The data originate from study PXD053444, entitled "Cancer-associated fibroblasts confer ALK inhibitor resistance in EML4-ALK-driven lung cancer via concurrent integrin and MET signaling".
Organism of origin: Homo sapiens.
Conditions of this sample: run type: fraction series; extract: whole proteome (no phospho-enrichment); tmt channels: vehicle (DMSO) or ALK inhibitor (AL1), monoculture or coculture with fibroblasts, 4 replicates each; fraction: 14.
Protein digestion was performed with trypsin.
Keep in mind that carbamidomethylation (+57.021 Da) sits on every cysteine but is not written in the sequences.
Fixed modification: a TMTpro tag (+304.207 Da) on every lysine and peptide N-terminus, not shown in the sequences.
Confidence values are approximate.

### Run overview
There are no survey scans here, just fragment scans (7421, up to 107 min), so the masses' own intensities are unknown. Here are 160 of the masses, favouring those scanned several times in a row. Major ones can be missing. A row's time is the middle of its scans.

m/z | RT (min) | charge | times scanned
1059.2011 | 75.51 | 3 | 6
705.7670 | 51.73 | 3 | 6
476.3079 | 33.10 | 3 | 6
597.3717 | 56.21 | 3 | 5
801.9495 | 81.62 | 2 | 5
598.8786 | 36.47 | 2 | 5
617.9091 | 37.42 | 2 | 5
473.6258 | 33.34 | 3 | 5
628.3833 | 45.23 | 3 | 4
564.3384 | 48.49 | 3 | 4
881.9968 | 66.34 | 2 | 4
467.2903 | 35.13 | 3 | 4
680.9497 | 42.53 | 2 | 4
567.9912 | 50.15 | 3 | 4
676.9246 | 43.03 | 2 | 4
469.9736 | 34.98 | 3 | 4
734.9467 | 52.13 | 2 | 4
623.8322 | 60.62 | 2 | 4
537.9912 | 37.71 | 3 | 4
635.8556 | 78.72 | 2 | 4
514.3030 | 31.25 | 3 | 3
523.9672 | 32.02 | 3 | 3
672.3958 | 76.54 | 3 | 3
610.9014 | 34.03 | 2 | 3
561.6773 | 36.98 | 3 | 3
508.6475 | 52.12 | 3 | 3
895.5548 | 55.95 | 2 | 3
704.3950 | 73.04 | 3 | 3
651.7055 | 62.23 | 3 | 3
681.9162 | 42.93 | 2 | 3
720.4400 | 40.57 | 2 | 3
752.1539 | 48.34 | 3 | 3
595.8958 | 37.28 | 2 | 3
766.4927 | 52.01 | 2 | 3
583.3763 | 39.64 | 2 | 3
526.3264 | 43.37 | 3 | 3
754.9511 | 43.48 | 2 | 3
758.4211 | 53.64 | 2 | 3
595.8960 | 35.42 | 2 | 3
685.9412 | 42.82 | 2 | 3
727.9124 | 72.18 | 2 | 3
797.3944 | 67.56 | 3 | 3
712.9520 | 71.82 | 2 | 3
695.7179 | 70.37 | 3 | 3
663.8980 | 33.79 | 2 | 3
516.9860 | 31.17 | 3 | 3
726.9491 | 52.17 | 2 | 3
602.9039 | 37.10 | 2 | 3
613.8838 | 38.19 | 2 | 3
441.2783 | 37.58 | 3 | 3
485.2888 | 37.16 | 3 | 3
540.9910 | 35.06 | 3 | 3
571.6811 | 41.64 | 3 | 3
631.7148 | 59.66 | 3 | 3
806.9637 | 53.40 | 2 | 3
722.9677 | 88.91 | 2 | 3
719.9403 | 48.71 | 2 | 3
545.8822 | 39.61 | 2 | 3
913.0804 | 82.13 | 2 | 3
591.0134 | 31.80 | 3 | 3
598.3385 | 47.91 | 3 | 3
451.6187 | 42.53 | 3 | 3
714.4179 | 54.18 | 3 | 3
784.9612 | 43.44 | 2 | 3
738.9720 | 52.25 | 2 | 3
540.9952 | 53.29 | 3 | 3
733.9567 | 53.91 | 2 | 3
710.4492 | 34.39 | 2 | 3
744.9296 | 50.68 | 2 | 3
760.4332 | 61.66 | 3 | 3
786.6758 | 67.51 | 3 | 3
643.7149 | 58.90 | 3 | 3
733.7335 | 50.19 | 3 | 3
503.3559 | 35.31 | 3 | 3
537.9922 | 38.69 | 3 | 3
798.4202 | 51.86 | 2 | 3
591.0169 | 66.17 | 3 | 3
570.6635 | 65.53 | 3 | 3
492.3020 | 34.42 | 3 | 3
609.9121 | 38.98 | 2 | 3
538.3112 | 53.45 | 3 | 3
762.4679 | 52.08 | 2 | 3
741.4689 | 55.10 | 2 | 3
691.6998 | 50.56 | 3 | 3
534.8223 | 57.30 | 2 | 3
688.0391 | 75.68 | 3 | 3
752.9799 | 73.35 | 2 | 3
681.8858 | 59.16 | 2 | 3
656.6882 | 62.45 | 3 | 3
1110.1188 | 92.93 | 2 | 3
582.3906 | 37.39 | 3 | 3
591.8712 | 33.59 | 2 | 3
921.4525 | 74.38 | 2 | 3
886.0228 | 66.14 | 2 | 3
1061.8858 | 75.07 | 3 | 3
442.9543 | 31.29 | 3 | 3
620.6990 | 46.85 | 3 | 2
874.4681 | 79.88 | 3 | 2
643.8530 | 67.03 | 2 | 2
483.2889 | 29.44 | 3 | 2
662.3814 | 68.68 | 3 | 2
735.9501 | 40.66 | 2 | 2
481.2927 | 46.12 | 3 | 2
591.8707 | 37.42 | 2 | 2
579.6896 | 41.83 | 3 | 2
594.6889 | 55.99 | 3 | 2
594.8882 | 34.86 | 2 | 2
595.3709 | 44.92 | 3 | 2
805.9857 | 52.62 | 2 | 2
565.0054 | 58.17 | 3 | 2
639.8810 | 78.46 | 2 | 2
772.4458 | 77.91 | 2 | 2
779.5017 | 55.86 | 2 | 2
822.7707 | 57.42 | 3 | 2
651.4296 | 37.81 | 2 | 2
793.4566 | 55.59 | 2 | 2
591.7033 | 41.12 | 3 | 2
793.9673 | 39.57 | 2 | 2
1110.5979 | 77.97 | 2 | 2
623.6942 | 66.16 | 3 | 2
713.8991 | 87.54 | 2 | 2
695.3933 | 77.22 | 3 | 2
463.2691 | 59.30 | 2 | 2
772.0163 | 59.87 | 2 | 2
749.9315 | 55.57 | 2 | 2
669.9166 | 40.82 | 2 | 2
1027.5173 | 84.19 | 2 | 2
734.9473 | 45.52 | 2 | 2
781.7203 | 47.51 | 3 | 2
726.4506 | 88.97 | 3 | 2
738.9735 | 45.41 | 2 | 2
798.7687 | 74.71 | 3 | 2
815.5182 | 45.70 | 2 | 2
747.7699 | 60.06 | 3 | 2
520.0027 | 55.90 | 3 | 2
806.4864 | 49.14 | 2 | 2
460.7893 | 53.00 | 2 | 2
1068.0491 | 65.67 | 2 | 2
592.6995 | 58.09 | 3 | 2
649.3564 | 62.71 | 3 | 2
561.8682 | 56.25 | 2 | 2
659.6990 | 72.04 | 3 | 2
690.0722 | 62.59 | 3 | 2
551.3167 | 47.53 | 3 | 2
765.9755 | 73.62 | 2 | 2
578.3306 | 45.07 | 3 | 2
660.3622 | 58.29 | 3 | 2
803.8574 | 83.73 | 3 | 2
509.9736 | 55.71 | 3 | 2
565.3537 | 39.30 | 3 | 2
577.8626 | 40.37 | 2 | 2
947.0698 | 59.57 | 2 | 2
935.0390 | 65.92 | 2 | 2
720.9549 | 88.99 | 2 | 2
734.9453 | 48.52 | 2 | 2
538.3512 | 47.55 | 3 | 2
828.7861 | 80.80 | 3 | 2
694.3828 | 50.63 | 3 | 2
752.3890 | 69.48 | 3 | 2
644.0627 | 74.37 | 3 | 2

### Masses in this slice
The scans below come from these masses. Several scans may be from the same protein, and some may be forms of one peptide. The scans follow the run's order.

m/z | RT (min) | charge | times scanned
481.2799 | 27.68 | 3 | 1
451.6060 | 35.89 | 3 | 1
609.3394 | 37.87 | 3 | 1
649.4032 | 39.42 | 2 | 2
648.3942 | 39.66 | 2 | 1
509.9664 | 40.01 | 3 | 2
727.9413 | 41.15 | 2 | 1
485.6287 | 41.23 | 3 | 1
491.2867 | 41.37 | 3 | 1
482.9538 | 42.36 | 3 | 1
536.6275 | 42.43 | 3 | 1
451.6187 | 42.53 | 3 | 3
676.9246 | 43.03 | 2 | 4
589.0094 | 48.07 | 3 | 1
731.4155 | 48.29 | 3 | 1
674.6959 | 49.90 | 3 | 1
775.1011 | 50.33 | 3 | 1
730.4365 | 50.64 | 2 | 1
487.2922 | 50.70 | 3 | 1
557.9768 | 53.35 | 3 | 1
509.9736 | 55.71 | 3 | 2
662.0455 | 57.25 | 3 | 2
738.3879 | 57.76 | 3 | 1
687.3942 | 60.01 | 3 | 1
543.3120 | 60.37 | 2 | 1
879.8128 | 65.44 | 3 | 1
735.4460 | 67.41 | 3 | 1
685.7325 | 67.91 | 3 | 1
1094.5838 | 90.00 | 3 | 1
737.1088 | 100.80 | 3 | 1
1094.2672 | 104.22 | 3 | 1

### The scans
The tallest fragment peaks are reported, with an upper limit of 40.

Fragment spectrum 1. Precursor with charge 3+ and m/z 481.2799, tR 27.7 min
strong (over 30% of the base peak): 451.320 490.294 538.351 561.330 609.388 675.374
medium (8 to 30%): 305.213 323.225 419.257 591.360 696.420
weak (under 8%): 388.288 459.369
Putative IDs:
1. NAANASASK (prob. 99%)
From: Microtubule-associated protein 1B (MAP1B, P46821)
Matched peaks:
* 451.320 = y1
* 538.351 = y2
* 609.388 = y3
* 696.420 = y4
* 419.257 = b1
* 490.294 = b2
* 561.330 = b3
* 675.374 = b4
* 305.213 = intact tag

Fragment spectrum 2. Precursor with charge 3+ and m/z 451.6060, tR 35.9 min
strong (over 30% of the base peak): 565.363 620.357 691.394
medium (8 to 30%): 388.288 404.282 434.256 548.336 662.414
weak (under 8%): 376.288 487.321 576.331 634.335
Putative IDs:
1. VTDAPNK (prob. 95%)
From: C-Jun-amino-terminal kinase-interacting protein 4 (SPAG9, O60271)
Matched peaks:
* 565.363 = y2
* 662.414 = y3
* 404.282 = b1
* 620.357 = b3
* 691.394 = b4
* 548.336 = y2-17
* 487.321 = b2-18
* 376.288 = a1

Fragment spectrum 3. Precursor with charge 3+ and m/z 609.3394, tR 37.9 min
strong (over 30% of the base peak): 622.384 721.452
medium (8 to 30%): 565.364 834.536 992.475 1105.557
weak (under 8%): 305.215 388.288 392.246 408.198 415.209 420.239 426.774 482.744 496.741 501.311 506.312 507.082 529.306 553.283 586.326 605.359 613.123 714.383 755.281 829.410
Putative IDs:
1. SHGQDYLVGNK (prob. 99%)
From: Glutathione S-transferase A1 (GSTA1, P08263) (or a close relative)
Matched peaks:
* 565.364 = y2
* 622.384 = y3
* 721.452 = y4
* 834.536 = y5
* 392.246 = b1
* 529.306 = b2
* 586.326 = b3
* 714.383 = b4
* 829.410 = b5
* 415.209 = b5(2+)
* 992.475 = b6
* 496.741 = b6(2+)
* 1105.557 = b7
* 553.283 = b7(2+)
* 605.359 = y3-17
* 501.311 = a2
* 305.215 = intact tag

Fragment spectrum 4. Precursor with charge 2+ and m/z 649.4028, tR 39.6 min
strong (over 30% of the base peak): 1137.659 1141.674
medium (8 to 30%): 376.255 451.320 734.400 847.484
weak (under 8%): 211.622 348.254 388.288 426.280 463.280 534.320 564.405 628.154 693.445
Putative IDs:
1. ASAAELK (prob. 99%)
From: Neuron navigator 1 (NAV1, Q8NEY1)
Matched peaks:
* 451.320 = y1
* 564.405 = y2
* 693.445 = y3
* 376.255 = b1
* 463.280 = b2
* 534.320 = b3
* 734.400 = b5
* 847.484 = b6
* 348.254 = a1

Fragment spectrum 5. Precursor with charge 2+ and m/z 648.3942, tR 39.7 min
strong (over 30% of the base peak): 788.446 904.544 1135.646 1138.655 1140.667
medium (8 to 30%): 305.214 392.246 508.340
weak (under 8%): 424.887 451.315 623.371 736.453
Putative IDs:
1. SPALDGK (prob. 99%)
From: Inositol hexakisphosphate and diphosphoinositol-pentakisphosphate kinase 1 (PPIP5K1, Q6PFW1) (or a close relative)
Matched peaks:
* 451.315 = y1
* 508.340 = y2
* 623.371 = y3
* 736.453 = y4
* 904.544 = y6
* 392.246 = b1
* 788.446 = b5
* 305.214 = intact tag

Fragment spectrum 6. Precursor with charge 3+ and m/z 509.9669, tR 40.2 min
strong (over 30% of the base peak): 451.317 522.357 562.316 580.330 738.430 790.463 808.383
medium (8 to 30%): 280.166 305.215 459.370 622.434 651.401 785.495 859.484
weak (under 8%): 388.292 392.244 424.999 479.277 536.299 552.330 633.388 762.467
Putative IDs:
1. SSTPLSEAK (prob. 99%)
From: Microtubule-associated protein 1B (MAP1B, P46821)
Matched peaks:
* 451.317 = y1
* 522.357 = y2
* 651.401 = y3
* 738.430 = y4
* 392.244 = b1
* 479.277 = b2
* 580.330 = b3
* 790.463 = b5
* 633.388 = y3-18
* 562.316 = b3-18
* 859.484 = b6-18
* 552.330 = a3
* 762.467 = a5
* 305.215 = intact tag

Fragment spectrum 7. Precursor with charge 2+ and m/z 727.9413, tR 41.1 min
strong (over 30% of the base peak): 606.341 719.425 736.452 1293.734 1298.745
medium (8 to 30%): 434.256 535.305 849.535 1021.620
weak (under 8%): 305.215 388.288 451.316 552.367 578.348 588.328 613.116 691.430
Putative IDs:
1. ETALPSTK (prob. 99%)
From: Pre-mRNA 3'-end-processing factor FIP1 (FIP1L1, Q6UN15)
Matched peaks:
* 451.316 = y1
* 552.367 = y2
* 736.452 = y4
* 849.535 = y5
* 1021.620 = y7
* 434.256 = b1
* 535.305 = b2
* 606.341 = b3
* 719.425 = b4
* 588.328 = b3-18
* 578.348 = a3
* 691.430 = a4
* 305.215 = intact tag

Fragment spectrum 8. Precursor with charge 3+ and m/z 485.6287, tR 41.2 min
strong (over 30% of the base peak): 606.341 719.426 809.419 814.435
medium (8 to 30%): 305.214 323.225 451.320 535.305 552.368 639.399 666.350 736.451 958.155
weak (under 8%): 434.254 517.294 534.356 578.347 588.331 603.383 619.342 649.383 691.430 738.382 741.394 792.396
The same neutral mass as scan 7, in a different charge state and at about the same time. Recurring here: that scan's b1, b2, b3, b4, y1, y2 and y4.
Putative IDs:
1. ETALPSTK (prob. 99%)
From: Pre-mRNA 3'-end-processing factor FIP1 (FIP1L1, Q6UN15)
Matched peaks:
* 451.320 = y1
* 552.368 = y2
* 639.399 = y3
* 736.451 = y4
* 434.254 = b1
* 535.305 = b2
* 606.341 = b3
* 719.426 = b4
* 534.356 = y2-18
* 517.294 = b2-18
* 588.331 = b3-18
* 578.347 = a3
* 691.430 = a4
* 305.214 = intact tag

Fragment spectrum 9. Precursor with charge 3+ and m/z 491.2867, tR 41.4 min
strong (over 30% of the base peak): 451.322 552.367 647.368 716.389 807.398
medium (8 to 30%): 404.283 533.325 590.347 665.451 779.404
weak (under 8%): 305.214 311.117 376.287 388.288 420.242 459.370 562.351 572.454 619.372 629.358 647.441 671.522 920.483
Putative IDs:
1. VEGGCLTK (prob. 50%)
2. VEGGCITK (prob. 50%)
From: Tetraspanin-11 (TSPAN11, A1L157) (or a close relative)
Matched peaks for the leading candidate:
* 451.322 = y1
* 552.367 = y2
* 665.451 = y3
* 404.283 = b1
* 533.325 = b2
* 590.347 = b3
* 647.368 = b4
* 807.398 = b5
* 920.483 = b6
* 647.441 = y3-18
* 629.358 = b4-18
* 376.287 = a1
* 562.351 = a3
* 619.372 = a4
* 779.404 = a5
* 305.214 = intact tag

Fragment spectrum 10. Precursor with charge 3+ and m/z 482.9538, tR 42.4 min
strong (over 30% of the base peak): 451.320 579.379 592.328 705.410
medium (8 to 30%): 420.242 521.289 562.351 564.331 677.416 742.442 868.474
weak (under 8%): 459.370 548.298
Putative IDs:
1. DTAIYQK (prob. 99%)
From: Microtubule-associated protein 1A (MAP1A, P78559)
Matched peaks:
* 451.320 = y1
* 579.379 = y2
* 742.442 = y3
* 420.242 = b1
* 521.289 = b2
* 592.328 = b3
* 705.410 = b4
* 868.474 = b5
* 562.351 = y2-17
* 564.331 = a3
* 677.416 = a4

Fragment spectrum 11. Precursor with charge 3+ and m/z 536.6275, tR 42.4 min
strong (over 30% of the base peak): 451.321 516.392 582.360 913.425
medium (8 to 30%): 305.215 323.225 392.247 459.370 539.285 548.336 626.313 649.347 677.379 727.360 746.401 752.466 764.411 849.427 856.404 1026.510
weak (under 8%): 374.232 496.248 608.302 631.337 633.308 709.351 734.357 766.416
Putative IDs:
1. SM[Oxidation]STEGLMK (prob. 99%)
From: Citrate synthase, mitochondrial (CS, O75390)
Matched peaks:
* 451.321 = y1
* 582.360 = y2
* 752.466 = y4
* 392.247 = b1
* 539.285 = b2
* 626.313 = b3
* 727.360 = b4
* 856.404 = b5
* 913.425 = b6
* 1026.510 = b7
* 608.302 = b3-18
* 709.351 = b4-18
* 849.427 = b6-64
* 305.215 = intact tag

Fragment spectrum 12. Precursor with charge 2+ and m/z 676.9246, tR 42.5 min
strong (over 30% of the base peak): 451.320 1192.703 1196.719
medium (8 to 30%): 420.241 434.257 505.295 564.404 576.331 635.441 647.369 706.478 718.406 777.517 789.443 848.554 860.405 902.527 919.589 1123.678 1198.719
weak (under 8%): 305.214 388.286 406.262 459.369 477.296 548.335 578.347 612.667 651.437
Putative IDs:
1. EAAAAALK (prob. 99%)
From: NAD(P)H dehydrogenase [quinone] 1 (NQO1, P15559)
Matched peaks:
* 451.320 = y1
* 564.404 = y2
* 635.441 = y3
* 706.478 = y4
* 777.517 = y5
* 848.554 = y6
* 919.589 = y7
* 434.257 = b1
* 505.295 = b2
* 576.331 = b3
* 647.369 = b4
* 718.406 = b5
* 789.443 = b6
* 902.527 = b7
* 406.262 = a1
* 477.296 = a2
* 548.335 = a3
* 305.214 = intact tag

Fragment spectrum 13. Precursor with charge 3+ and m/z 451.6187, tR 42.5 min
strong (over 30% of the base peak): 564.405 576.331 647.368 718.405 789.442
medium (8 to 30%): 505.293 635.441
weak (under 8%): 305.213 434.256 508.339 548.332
The same neutral mass as scan 12, at another charge and at about the same time. Shared peaks include scan 12's b1, b2, b3, b4, b5, b6, y2 and y3.
Putative IDs:
1. EAAAAALK (prob. 99%)
From: NAD(P)H dehydrogenase [quinone] 1 (NQO1, P15559)
Matched peaks:
* 564.405 = y2
* 635.441 = y3
* 434.256 = b1
* 505.293 = b2
* 576.331 = b3
* 647.368 = b4
* 718.405 = b5
* 789.442 = b6
* 548.332 = a3
* 305.213 = intact tag

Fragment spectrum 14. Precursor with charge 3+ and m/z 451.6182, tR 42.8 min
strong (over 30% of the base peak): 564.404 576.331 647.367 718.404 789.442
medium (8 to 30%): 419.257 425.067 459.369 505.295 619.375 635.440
The same precursor as scan 13 and at about the same time. The peaks in common include scan 13's b2, b3, b4, b5, b6, y2 and y3.
Putative IDs:
1. EAAAAALK (prob. 99%)
From: NAD(P)H dehydrogenase [quinone] 1 (NQO1, P15559)
Matched peaks:
* 564.404 = y2
* 635.440 = y3
* 505.295 = b2
* 576.331 = b3
* 647.367 = b4
* 718.404 = b5
* 789.442 = b6
* 619.375 = a4

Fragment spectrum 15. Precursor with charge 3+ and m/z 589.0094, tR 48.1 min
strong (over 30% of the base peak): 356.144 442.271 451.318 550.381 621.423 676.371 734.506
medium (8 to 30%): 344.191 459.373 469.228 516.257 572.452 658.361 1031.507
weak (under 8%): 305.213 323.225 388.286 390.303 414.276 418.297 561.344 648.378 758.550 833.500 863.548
Putative IDs:
1. HFSPEEIAVK (prob. 99%)
From: Heat shock protein beta-6 (HSPB6, O14558)
Matched peaks:
* 451.318 = y1
* 550.381 = y2
* 621.423 = y3
* 734.506 = y4
* 863.548 = y5
* 442.271 = b1
* 676.371 = b3
* 1031.507 = b6
* 516.257 = b6(2+)
* 658.361 = b3-18
* 414.276 = a1
* 561.344 = a2
* 648.378 = a3
* 356.144 = internal PEE
* 469.228 = internal PEEI
* 305.213 = intact tag

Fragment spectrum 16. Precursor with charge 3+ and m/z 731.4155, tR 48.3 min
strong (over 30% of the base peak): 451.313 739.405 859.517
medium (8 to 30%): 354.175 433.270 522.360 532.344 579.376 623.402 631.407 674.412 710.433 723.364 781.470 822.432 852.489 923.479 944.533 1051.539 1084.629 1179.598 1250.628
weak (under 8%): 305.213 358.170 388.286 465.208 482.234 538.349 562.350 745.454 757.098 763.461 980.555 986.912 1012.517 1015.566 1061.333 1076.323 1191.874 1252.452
Putative IDs:
1. QVVVEPQQQLCQK (prob. 99%)
From: Aryl hydrocarbon receptor (AHR, P35869)
Matched peaks:
* 451.313 = y1
* 579.376 = y2
* 739.405 = y3
* 852.489 = y4
* 980.555 = y5
* 433.270 = b1
* 532.344 = b2
* 631.407 = b3
* 859.517 = b5
* 1084.629 = b7
* 562.350 = y2-17
* 723.364 = y9-17(2+)
* 822.432 = y11-17(2+)
* 354.175 = internal PQQ
* 482.234 = internal PQQQ
* 305.213 = intact tag

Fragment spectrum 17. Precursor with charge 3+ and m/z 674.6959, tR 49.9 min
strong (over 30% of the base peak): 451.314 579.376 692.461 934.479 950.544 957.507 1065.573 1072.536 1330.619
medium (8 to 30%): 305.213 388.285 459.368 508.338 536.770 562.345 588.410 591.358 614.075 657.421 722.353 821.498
Putative IDs:
1. FRSFDDEEIQK (prob. 99%)
From: A-kinase anchor protein 8 (AKAP8, O43823)
Matched peaks:
* 451.314 = y1
* 579.376 = y2
* 692.461 = y3
* 821.498 = y4
* 950.544 = y5
* 1065.573 = y6
* 957.507 = b5
* 1072.536 = b6
* 536.770 = b6(2+)
* 1330.619 = b8
* 722.353 = b9(2+)
* 562.345 = y2-17
* 591.358 = b2-17
* 305.213 = intact tag

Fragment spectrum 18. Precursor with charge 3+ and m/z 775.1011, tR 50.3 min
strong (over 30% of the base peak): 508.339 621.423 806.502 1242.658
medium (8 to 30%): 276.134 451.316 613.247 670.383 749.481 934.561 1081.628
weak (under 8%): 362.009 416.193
Putative IDs:
1. HEVSGETVVFQGGALGK (prob. 99%)
From: Proteasome adapter and scaffold protein ECM29 (ECPAS, Q5VYK3)
Matched peaks:
* 451.316 = y1
* 508.339 = y2
* 621.423 = y3
* 749.481 = y5
* 806.502 = y6
* 934.561 = y7
* 1081.628 = y8
* 670.383 = b3
* 1242.658 = b9
* 276.134 = internal FQ

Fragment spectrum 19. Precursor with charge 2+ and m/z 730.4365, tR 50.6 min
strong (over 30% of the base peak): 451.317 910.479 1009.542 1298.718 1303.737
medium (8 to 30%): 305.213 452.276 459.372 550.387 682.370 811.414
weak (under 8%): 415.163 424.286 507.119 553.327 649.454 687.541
Putative IDs:
1. FTEEVVK (prob. 99%)
From: 4-trimethylaminobutyraldehyde dehydrogenase (ALDH9A1, P49189)
Matched peaks:
* 451.317 = y1
* 550.387 = y2
* 649.454 = y3
* 452.276 = b1
* 553.327 = b2
* 682.370 = b3
* 811.414 = b4
* 910.479 = b5
* 1009.542 = b6
* 424.286 = a1
* 305.213 = intact tag

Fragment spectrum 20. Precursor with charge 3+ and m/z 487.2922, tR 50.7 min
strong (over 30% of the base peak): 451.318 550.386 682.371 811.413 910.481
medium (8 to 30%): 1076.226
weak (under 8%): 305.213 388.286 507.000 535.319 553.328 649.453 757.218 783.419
The same neutral mass as scan 19, at another charge and at about the same time. Shared peaks include scan 19's b2, b3, b4, b5, y1, y2 and y3.
Putative IDs:
1. FTEEVVK (prob. 99%)
From: 4-trimethylaminobutyraldehyde dehydrogenase (ALDH9A1, P49189)
Matched peaks:
* 451.318 = y1
* 550.386 = y2
* 649.453 = y3
* 553.328 = b2
* 682.371 = b3
* 811.413 = b4
* 910.481 = b5
* 535.319 = b2-18
* 783.419 = a4
* 305.213 = intact tag

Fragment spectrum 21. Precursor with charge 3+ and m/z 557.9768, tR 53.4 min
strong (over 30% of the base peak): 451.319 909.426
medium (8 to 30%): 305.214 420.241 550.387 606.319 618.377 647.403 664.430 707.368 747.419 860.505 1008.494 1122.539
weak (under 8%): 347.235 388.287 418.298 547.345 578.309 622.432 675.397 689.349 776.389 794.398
Putative IDs:
1. DWTSDVNVK (prob. 99%)
From: 182 kDa tankyrase-1-binding protein (TNKS1BP1, Q9C0C2)
Matched peaks:
* 451.319 = y1
* 550.387 = y2
* 664.430 = y3
* 420.241 = b1
* 606.319 = b2
* 707.368 = b3
* 794.398 = b4
* 909.426 = b5
* 1008.494 = b6
* 1122.539 = b7
* 647.403 = y3-17
* 776.389 = b4-18
* 305.214 = intact tag

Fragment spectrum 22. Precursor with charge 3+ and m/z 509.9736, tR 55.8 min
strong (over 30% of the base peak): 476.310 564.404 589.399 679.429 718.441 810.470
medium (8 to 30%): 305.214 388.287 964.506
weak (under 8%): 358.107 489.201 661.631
Putative IDs:
1. SVINMDIK (prob. 90%)
From: Protein ECT2 (ECT2, Q9H8V3)
Matched peaks:
* 564.404 = y2
* 679.429 = y3
* 810.470 = y4
* 718.441 = b4
* 964.506 = b6
* 305.214 = intact tag

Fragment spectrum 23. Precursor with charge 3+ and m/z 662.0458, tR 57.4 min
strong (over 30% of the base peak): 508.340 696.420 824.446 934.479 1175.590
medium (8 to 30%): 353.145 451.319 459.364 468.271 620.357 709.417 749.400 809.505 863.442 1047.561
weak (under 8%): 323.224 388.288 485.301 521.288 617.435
Putative IDs:
1. DTVENAIQITSGK (prob. 99%)
From: Prolyl endopeptidase FAP (FAP, Q12884)
Matched peaks:
* 451.319 = y1
* 508.340 = y2
* 696.420 = y4
* 809.505 = y5
* 521.288 = b2
* 620.357 = b3
* 749.400 = b4
* 863.442 = b5
* 934.479 = b6
* 1047.561 = b7

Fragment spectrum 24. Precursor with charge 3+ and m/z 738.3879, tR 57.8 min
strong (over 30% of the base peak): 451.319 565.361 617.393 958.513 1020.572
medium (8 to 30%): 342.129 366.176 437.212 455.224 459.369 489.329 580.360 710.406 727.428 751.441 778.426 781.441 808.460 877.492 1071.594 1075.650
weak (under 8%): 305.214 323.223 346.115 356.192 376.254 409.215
Putative IDs:
1. AIQPDELSSCGWNK (prob. 99%)
From: Ras-specific guanine nucleotide-releasing factor RalGPS2 (RALGPS2, Q86X27)
Matched peaks:
* 451.319 = y1
* 565.361 = y2
* 751.441 = y3
* 808.460 = y4
* 376.254 = b1
* 489.329 = b2
* 617.393 = b3
* 958.513 = b6
* 1071.594 = b7
* 342.129 = internal PDE
* 305.214 = intact tag

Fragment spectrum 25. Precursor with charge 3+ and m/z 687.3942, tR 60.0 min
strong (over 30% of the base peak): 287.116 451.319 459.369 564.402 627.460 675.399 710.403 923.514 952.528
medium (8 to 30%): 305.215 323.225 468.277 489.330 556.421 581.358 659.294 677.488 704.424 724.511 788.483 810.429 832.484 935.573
Putative IDs:
1. YLECRVEEIIK (prob. 95%)
From: Protein phosphatase 1A (PPM1A, P35813)
Matched peaks:
* 451.319 = y1
* 564.402 = y2
* 677.488 = y3
* 935.573 = y5
* 468.277 = b1
* 581.358 = b2
* 710.403 = b3
* 305.215 = intact tag

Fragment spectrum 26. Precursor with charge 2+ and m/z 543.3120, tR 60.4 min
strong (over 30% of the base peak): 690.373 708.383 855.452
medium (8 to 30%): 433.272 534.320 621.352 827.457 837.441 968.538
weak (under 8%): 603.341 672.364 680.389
Putative IDs:
1. QTSSFLV (prob. 99%)
From: Junctional adhesion molecule A (F11R, Q9Y624)
Matched peaks:
* 433.272 = b1
* 534.320 = b2
* 621.352 = b3
* 708.383 = b4
* 855.452 = b5
* 968.538 = b6
* 603.341 = b3-18
* 690.373 = b4-18
* 837.441 = b5-18
* 680.389 = a4
* 827.457 = a5

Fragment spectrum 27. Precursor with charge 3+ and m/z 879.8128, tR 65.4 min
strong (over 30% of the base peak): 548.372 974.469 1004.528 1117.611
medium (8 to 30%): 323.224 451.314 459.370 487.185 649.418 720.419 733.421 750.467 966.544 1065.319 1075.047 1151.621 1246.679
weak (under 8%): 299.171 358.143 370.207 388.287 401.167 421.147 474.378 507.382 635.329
Putative IDs:
1. NSEAQAVIQGALNASETTPK (prob. 90%)
From: Neuron navigator 1 (NAV1, Q8NEY1)
Matched peaks:
* 451.314 = y1
* 548.372 = y2
* 649.418 = y3
* 750.467 = y4
* 966.544 = y6
* 1151.621 = y8
* 635.329 = b3
* 1004.528 = b7
* 1117.611 = b8
* 1246.679 = y9-18
* 299.171 = internal QAV
* 370.207 = internal AQAV

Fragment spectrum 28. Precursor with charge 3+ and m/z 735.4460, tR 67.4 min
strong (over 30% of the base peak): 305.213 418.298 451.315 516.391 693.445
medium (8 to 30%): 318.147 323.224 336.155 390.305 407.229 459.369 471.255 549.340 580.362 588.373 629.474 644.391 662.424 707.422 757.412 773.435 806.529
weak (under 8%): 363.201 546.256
Putative IDs:
1. LPEEIQRDILLEK (prob. 90%)
From: Mannosyl-oligosaccharide 1,2-alpha-mannosidase IA (MAN1A1, P33908)
Matched peaks:
* 451.315 = y1
* 580.362 = y2
* 693.445 = y3
* 806.529 = y4
* 418.298 = b1
* 644.391 = b3
* 773.435 = b4
* 390.305 = a1
* 305.213 = intact tag

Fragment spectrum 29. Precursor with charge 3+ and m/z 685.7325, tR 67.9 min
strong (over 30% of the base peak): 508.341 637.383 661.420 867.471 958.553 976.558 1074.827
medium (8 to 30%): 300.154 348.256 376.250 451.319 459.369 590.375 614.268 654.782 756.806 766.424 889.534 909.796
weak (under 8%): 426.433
Putative IDs:
1. ATLALDSVLTEEGK (prob. 99%)
From: A-kinase anchor protein 13 (AKAP13, Q12802)
Matched peaks:
* 451.319 = y1
* 508.341 = y2
* 637.383 = y3
* 766.424 = y4
* 867.471 = y5
* 376.250 = b1
* 590.375 = b3
* 661.420 = b4
* 889.534 = b6
* 976.558 = b7
* 958.553 = b7-18
* 348.256 = a1
* 300.154 = internal ALD

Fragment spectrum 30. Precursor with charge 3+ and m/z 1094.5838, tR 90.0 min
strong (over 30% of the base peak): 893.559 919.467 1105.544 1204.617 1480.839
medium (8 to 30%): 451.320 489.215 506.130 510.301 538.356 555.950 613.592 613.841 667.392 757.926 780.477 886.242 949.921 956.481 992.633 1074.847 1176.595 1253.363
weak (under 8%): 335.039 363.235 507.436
Putative IDs:
1. EEDLQWVLTDGPNPPYMVLLESK (prob. 90%)
From: Nicastrin (NCSTN, Q92542)
Matched peaks:
* 451.320 = y1
* 538.356 = y2
* 667.392 = y3
* 780.477 = y4
* 893.559 = y5
* 992.633 = y6
* 1480.839 = y10
* 919.467 = b5
* 1105.544 = b6
* 1204.617 = b7
* 489.215 = internal PPYM

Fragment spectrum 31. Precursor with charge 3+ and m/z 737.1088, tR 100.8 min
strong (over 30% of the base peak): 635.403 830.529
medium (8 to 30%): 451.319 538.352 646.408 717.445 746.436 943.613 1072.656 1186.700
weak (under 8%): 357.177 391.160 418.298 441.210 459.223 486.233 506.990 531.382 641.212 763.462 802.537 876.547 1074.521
Putative IDs:
1. LIDALIENFLQPSK (prob. 99%)
From: Glucose 1,6-bisphosphate synthase (PGM2L1, Q6PCE3)
Matched peaks:
* 451.319 = y1
* 538.352 = y2
* 635.403 = y3
* 763.462 = y4
* 876.547 = y5
* 418.298 = b1
* 531.382 = b2
* 646.408 = b3
* 717.445 = b4
* 830.529 = b5
* 943.613 = b6
* 1072.656 = b7
* 1186.700 = b8
* 746.436 = y4-17
* 802.537 = a5
* 357.177 = internal IEN
* 391.160 = internal ENF

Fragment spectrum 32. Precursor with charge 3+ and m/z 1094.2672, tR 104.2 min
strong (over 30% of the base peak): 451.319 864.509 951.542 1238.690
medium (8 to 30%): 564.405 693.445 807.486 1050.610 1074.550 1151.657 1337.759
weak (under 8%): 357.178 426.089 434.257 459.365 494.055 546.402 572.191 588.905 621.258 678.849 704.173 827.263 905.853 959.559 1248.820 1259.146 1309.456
Putative IDs:
1. EEMRELAALFYSVVVSTVSGNELK picked at isotope +1 (prob. 90%)
From: Proteasome adapter and scaffold protein ECM29 (ECPAS, Q5VYK3)
Matched peaks:
* 451.319 = y1
* 564.405 = y2
* 693.445 = y3
* 807.486 = y4
* 864.509 = y5
* 951.542 = y6
* 1050.610 = y7
* 1151.657 = y8
* 1238.690 = y9
* 1337.759 = y10
* 434.257 = b1
* 1074.550 = b6-18
* 357.178 = internal NEL

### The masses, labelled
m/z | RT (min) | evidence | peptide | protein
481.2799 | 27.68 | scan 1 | NAANASASK | MAP1B
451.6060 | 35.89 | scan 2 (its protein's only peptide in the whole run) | VTDAPNK | SPAG9 (rests on one peptide)
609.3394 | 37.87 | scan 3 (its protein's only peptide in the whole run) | SHGQDYLVGNK | GSTA1 (or a close relative) (rests on one peptide)
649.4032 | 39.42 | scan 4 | ASAAELK | NAV1
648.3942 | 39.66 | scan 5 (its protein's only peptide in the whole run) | SPALDGK | PPIP5K1 (or a close relative) (rests on one peptide)
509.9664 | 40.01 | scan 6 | SSTPLSEAK | MAP1B
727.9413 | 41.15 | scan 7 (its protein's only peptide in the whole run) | ETALPSTK | FIP1L1 (rests on one peptide)
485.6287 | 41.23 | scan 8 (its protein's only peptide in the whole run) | ETALPSTK | FIP1L1 (rests on one peptide)
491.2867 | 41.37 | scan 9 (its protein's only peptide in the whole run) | VEGGCLTK (I or L uncertain) | TSPAN11 (or a close relative) (rests on one peptide)
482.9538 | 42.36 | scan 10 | DTAIYQK | MAP1A
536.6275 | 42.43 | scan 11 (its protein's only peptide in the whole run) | SM[Oxidation]STEGLMK | CS (rests on one peptide)
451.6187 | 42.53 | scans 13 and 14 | EAAAAALK | NQO1
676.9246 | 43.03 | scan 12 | EAAAAALK | NQO1
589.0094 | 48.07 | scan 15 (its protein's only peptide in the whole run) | HFSPEEIAVK | HSPB6 (rests on one peptide)
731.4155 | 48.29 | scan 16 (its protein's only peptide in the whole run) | QVVVEPQQQLCQK | AHR (rests on one peptide)
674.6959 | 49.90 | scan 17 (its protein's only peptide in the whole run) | FRSFDDEEIQK | AKAP8 (rests on one peptide)
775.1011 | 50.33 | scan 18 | HEVSGETVVFQGGALGK | ECPAS
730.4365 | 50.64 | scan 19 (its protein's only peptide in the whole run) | FTEEVVK | ALDH9A1 (rests on one peptide)
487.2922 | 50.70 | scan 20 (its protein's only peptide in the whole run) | FTEEVVK | ALDH9A1 (rests on one peptide)
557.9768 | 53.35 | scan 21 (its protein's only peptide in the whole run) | DWTSDVNVK | TNKS1BP1 (rests on one peptide)
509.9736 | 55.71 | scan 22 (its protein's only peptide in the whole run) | SVINMDIK | ECT2 (rests on one peptide)
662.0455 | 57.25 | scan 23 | DTVENAIQITSGK | FAP
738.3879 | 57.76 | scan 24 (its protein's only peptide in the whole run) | AIQPDELSSCGWNK | RALGPS2 (rests on one peptide)
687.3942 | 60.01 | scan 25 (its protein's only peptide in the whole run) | YLECRVEEIIK | PPM1A (rests on one peptide)
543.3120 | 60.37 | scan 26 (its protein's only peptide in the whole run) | QTSSFLV | F11R (rests on one peptide)
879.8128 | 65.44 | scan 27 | NSEAQAVIQGALNASETTPK | NAV1
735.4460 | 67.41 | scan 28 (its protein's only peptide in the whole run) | LPEEIQRDILLEK | MAN1A1 (rests on one peptide)
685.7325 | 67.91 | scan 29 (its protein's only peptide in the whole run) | ATLALDSVLTEEGK | AKAP13 (rests on one peptide)
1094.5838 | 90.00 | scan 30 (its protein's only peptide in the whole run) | EEDLQWVLTDGPNPPYMVLLESK | NCSTN (rests on one peptide)
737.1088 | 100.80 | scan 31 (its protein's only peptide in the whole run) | LIDALIENFLQPSK | PGM2L1 (rests on one peptide)
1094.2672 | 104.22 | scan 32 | EEMRELAALFYSVVVSTVSGNELK picked at isotope +1 | ECPAS

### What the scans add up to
- Scans 1 and 6: 2 peptides of Microtubule-associated protein 1B (MAP1B, P46821). These scans cover residues 742-750 and 2322-2330 of its 2468 residues.
- Scans 4 and 27: 2 peptides of Neuron navigator 1 (NAV1, Q8NEY1). These scans cover residues 59-65 and 1153-1172 of its 1877 residues.
- Scans 18 and 32: 2 peptides of Proteasome adapter and scaffold protein ECM29 (ECPAS, Q5VYK3). These scans cover residues 707-730 and 1040-1056 of its 1845 residues.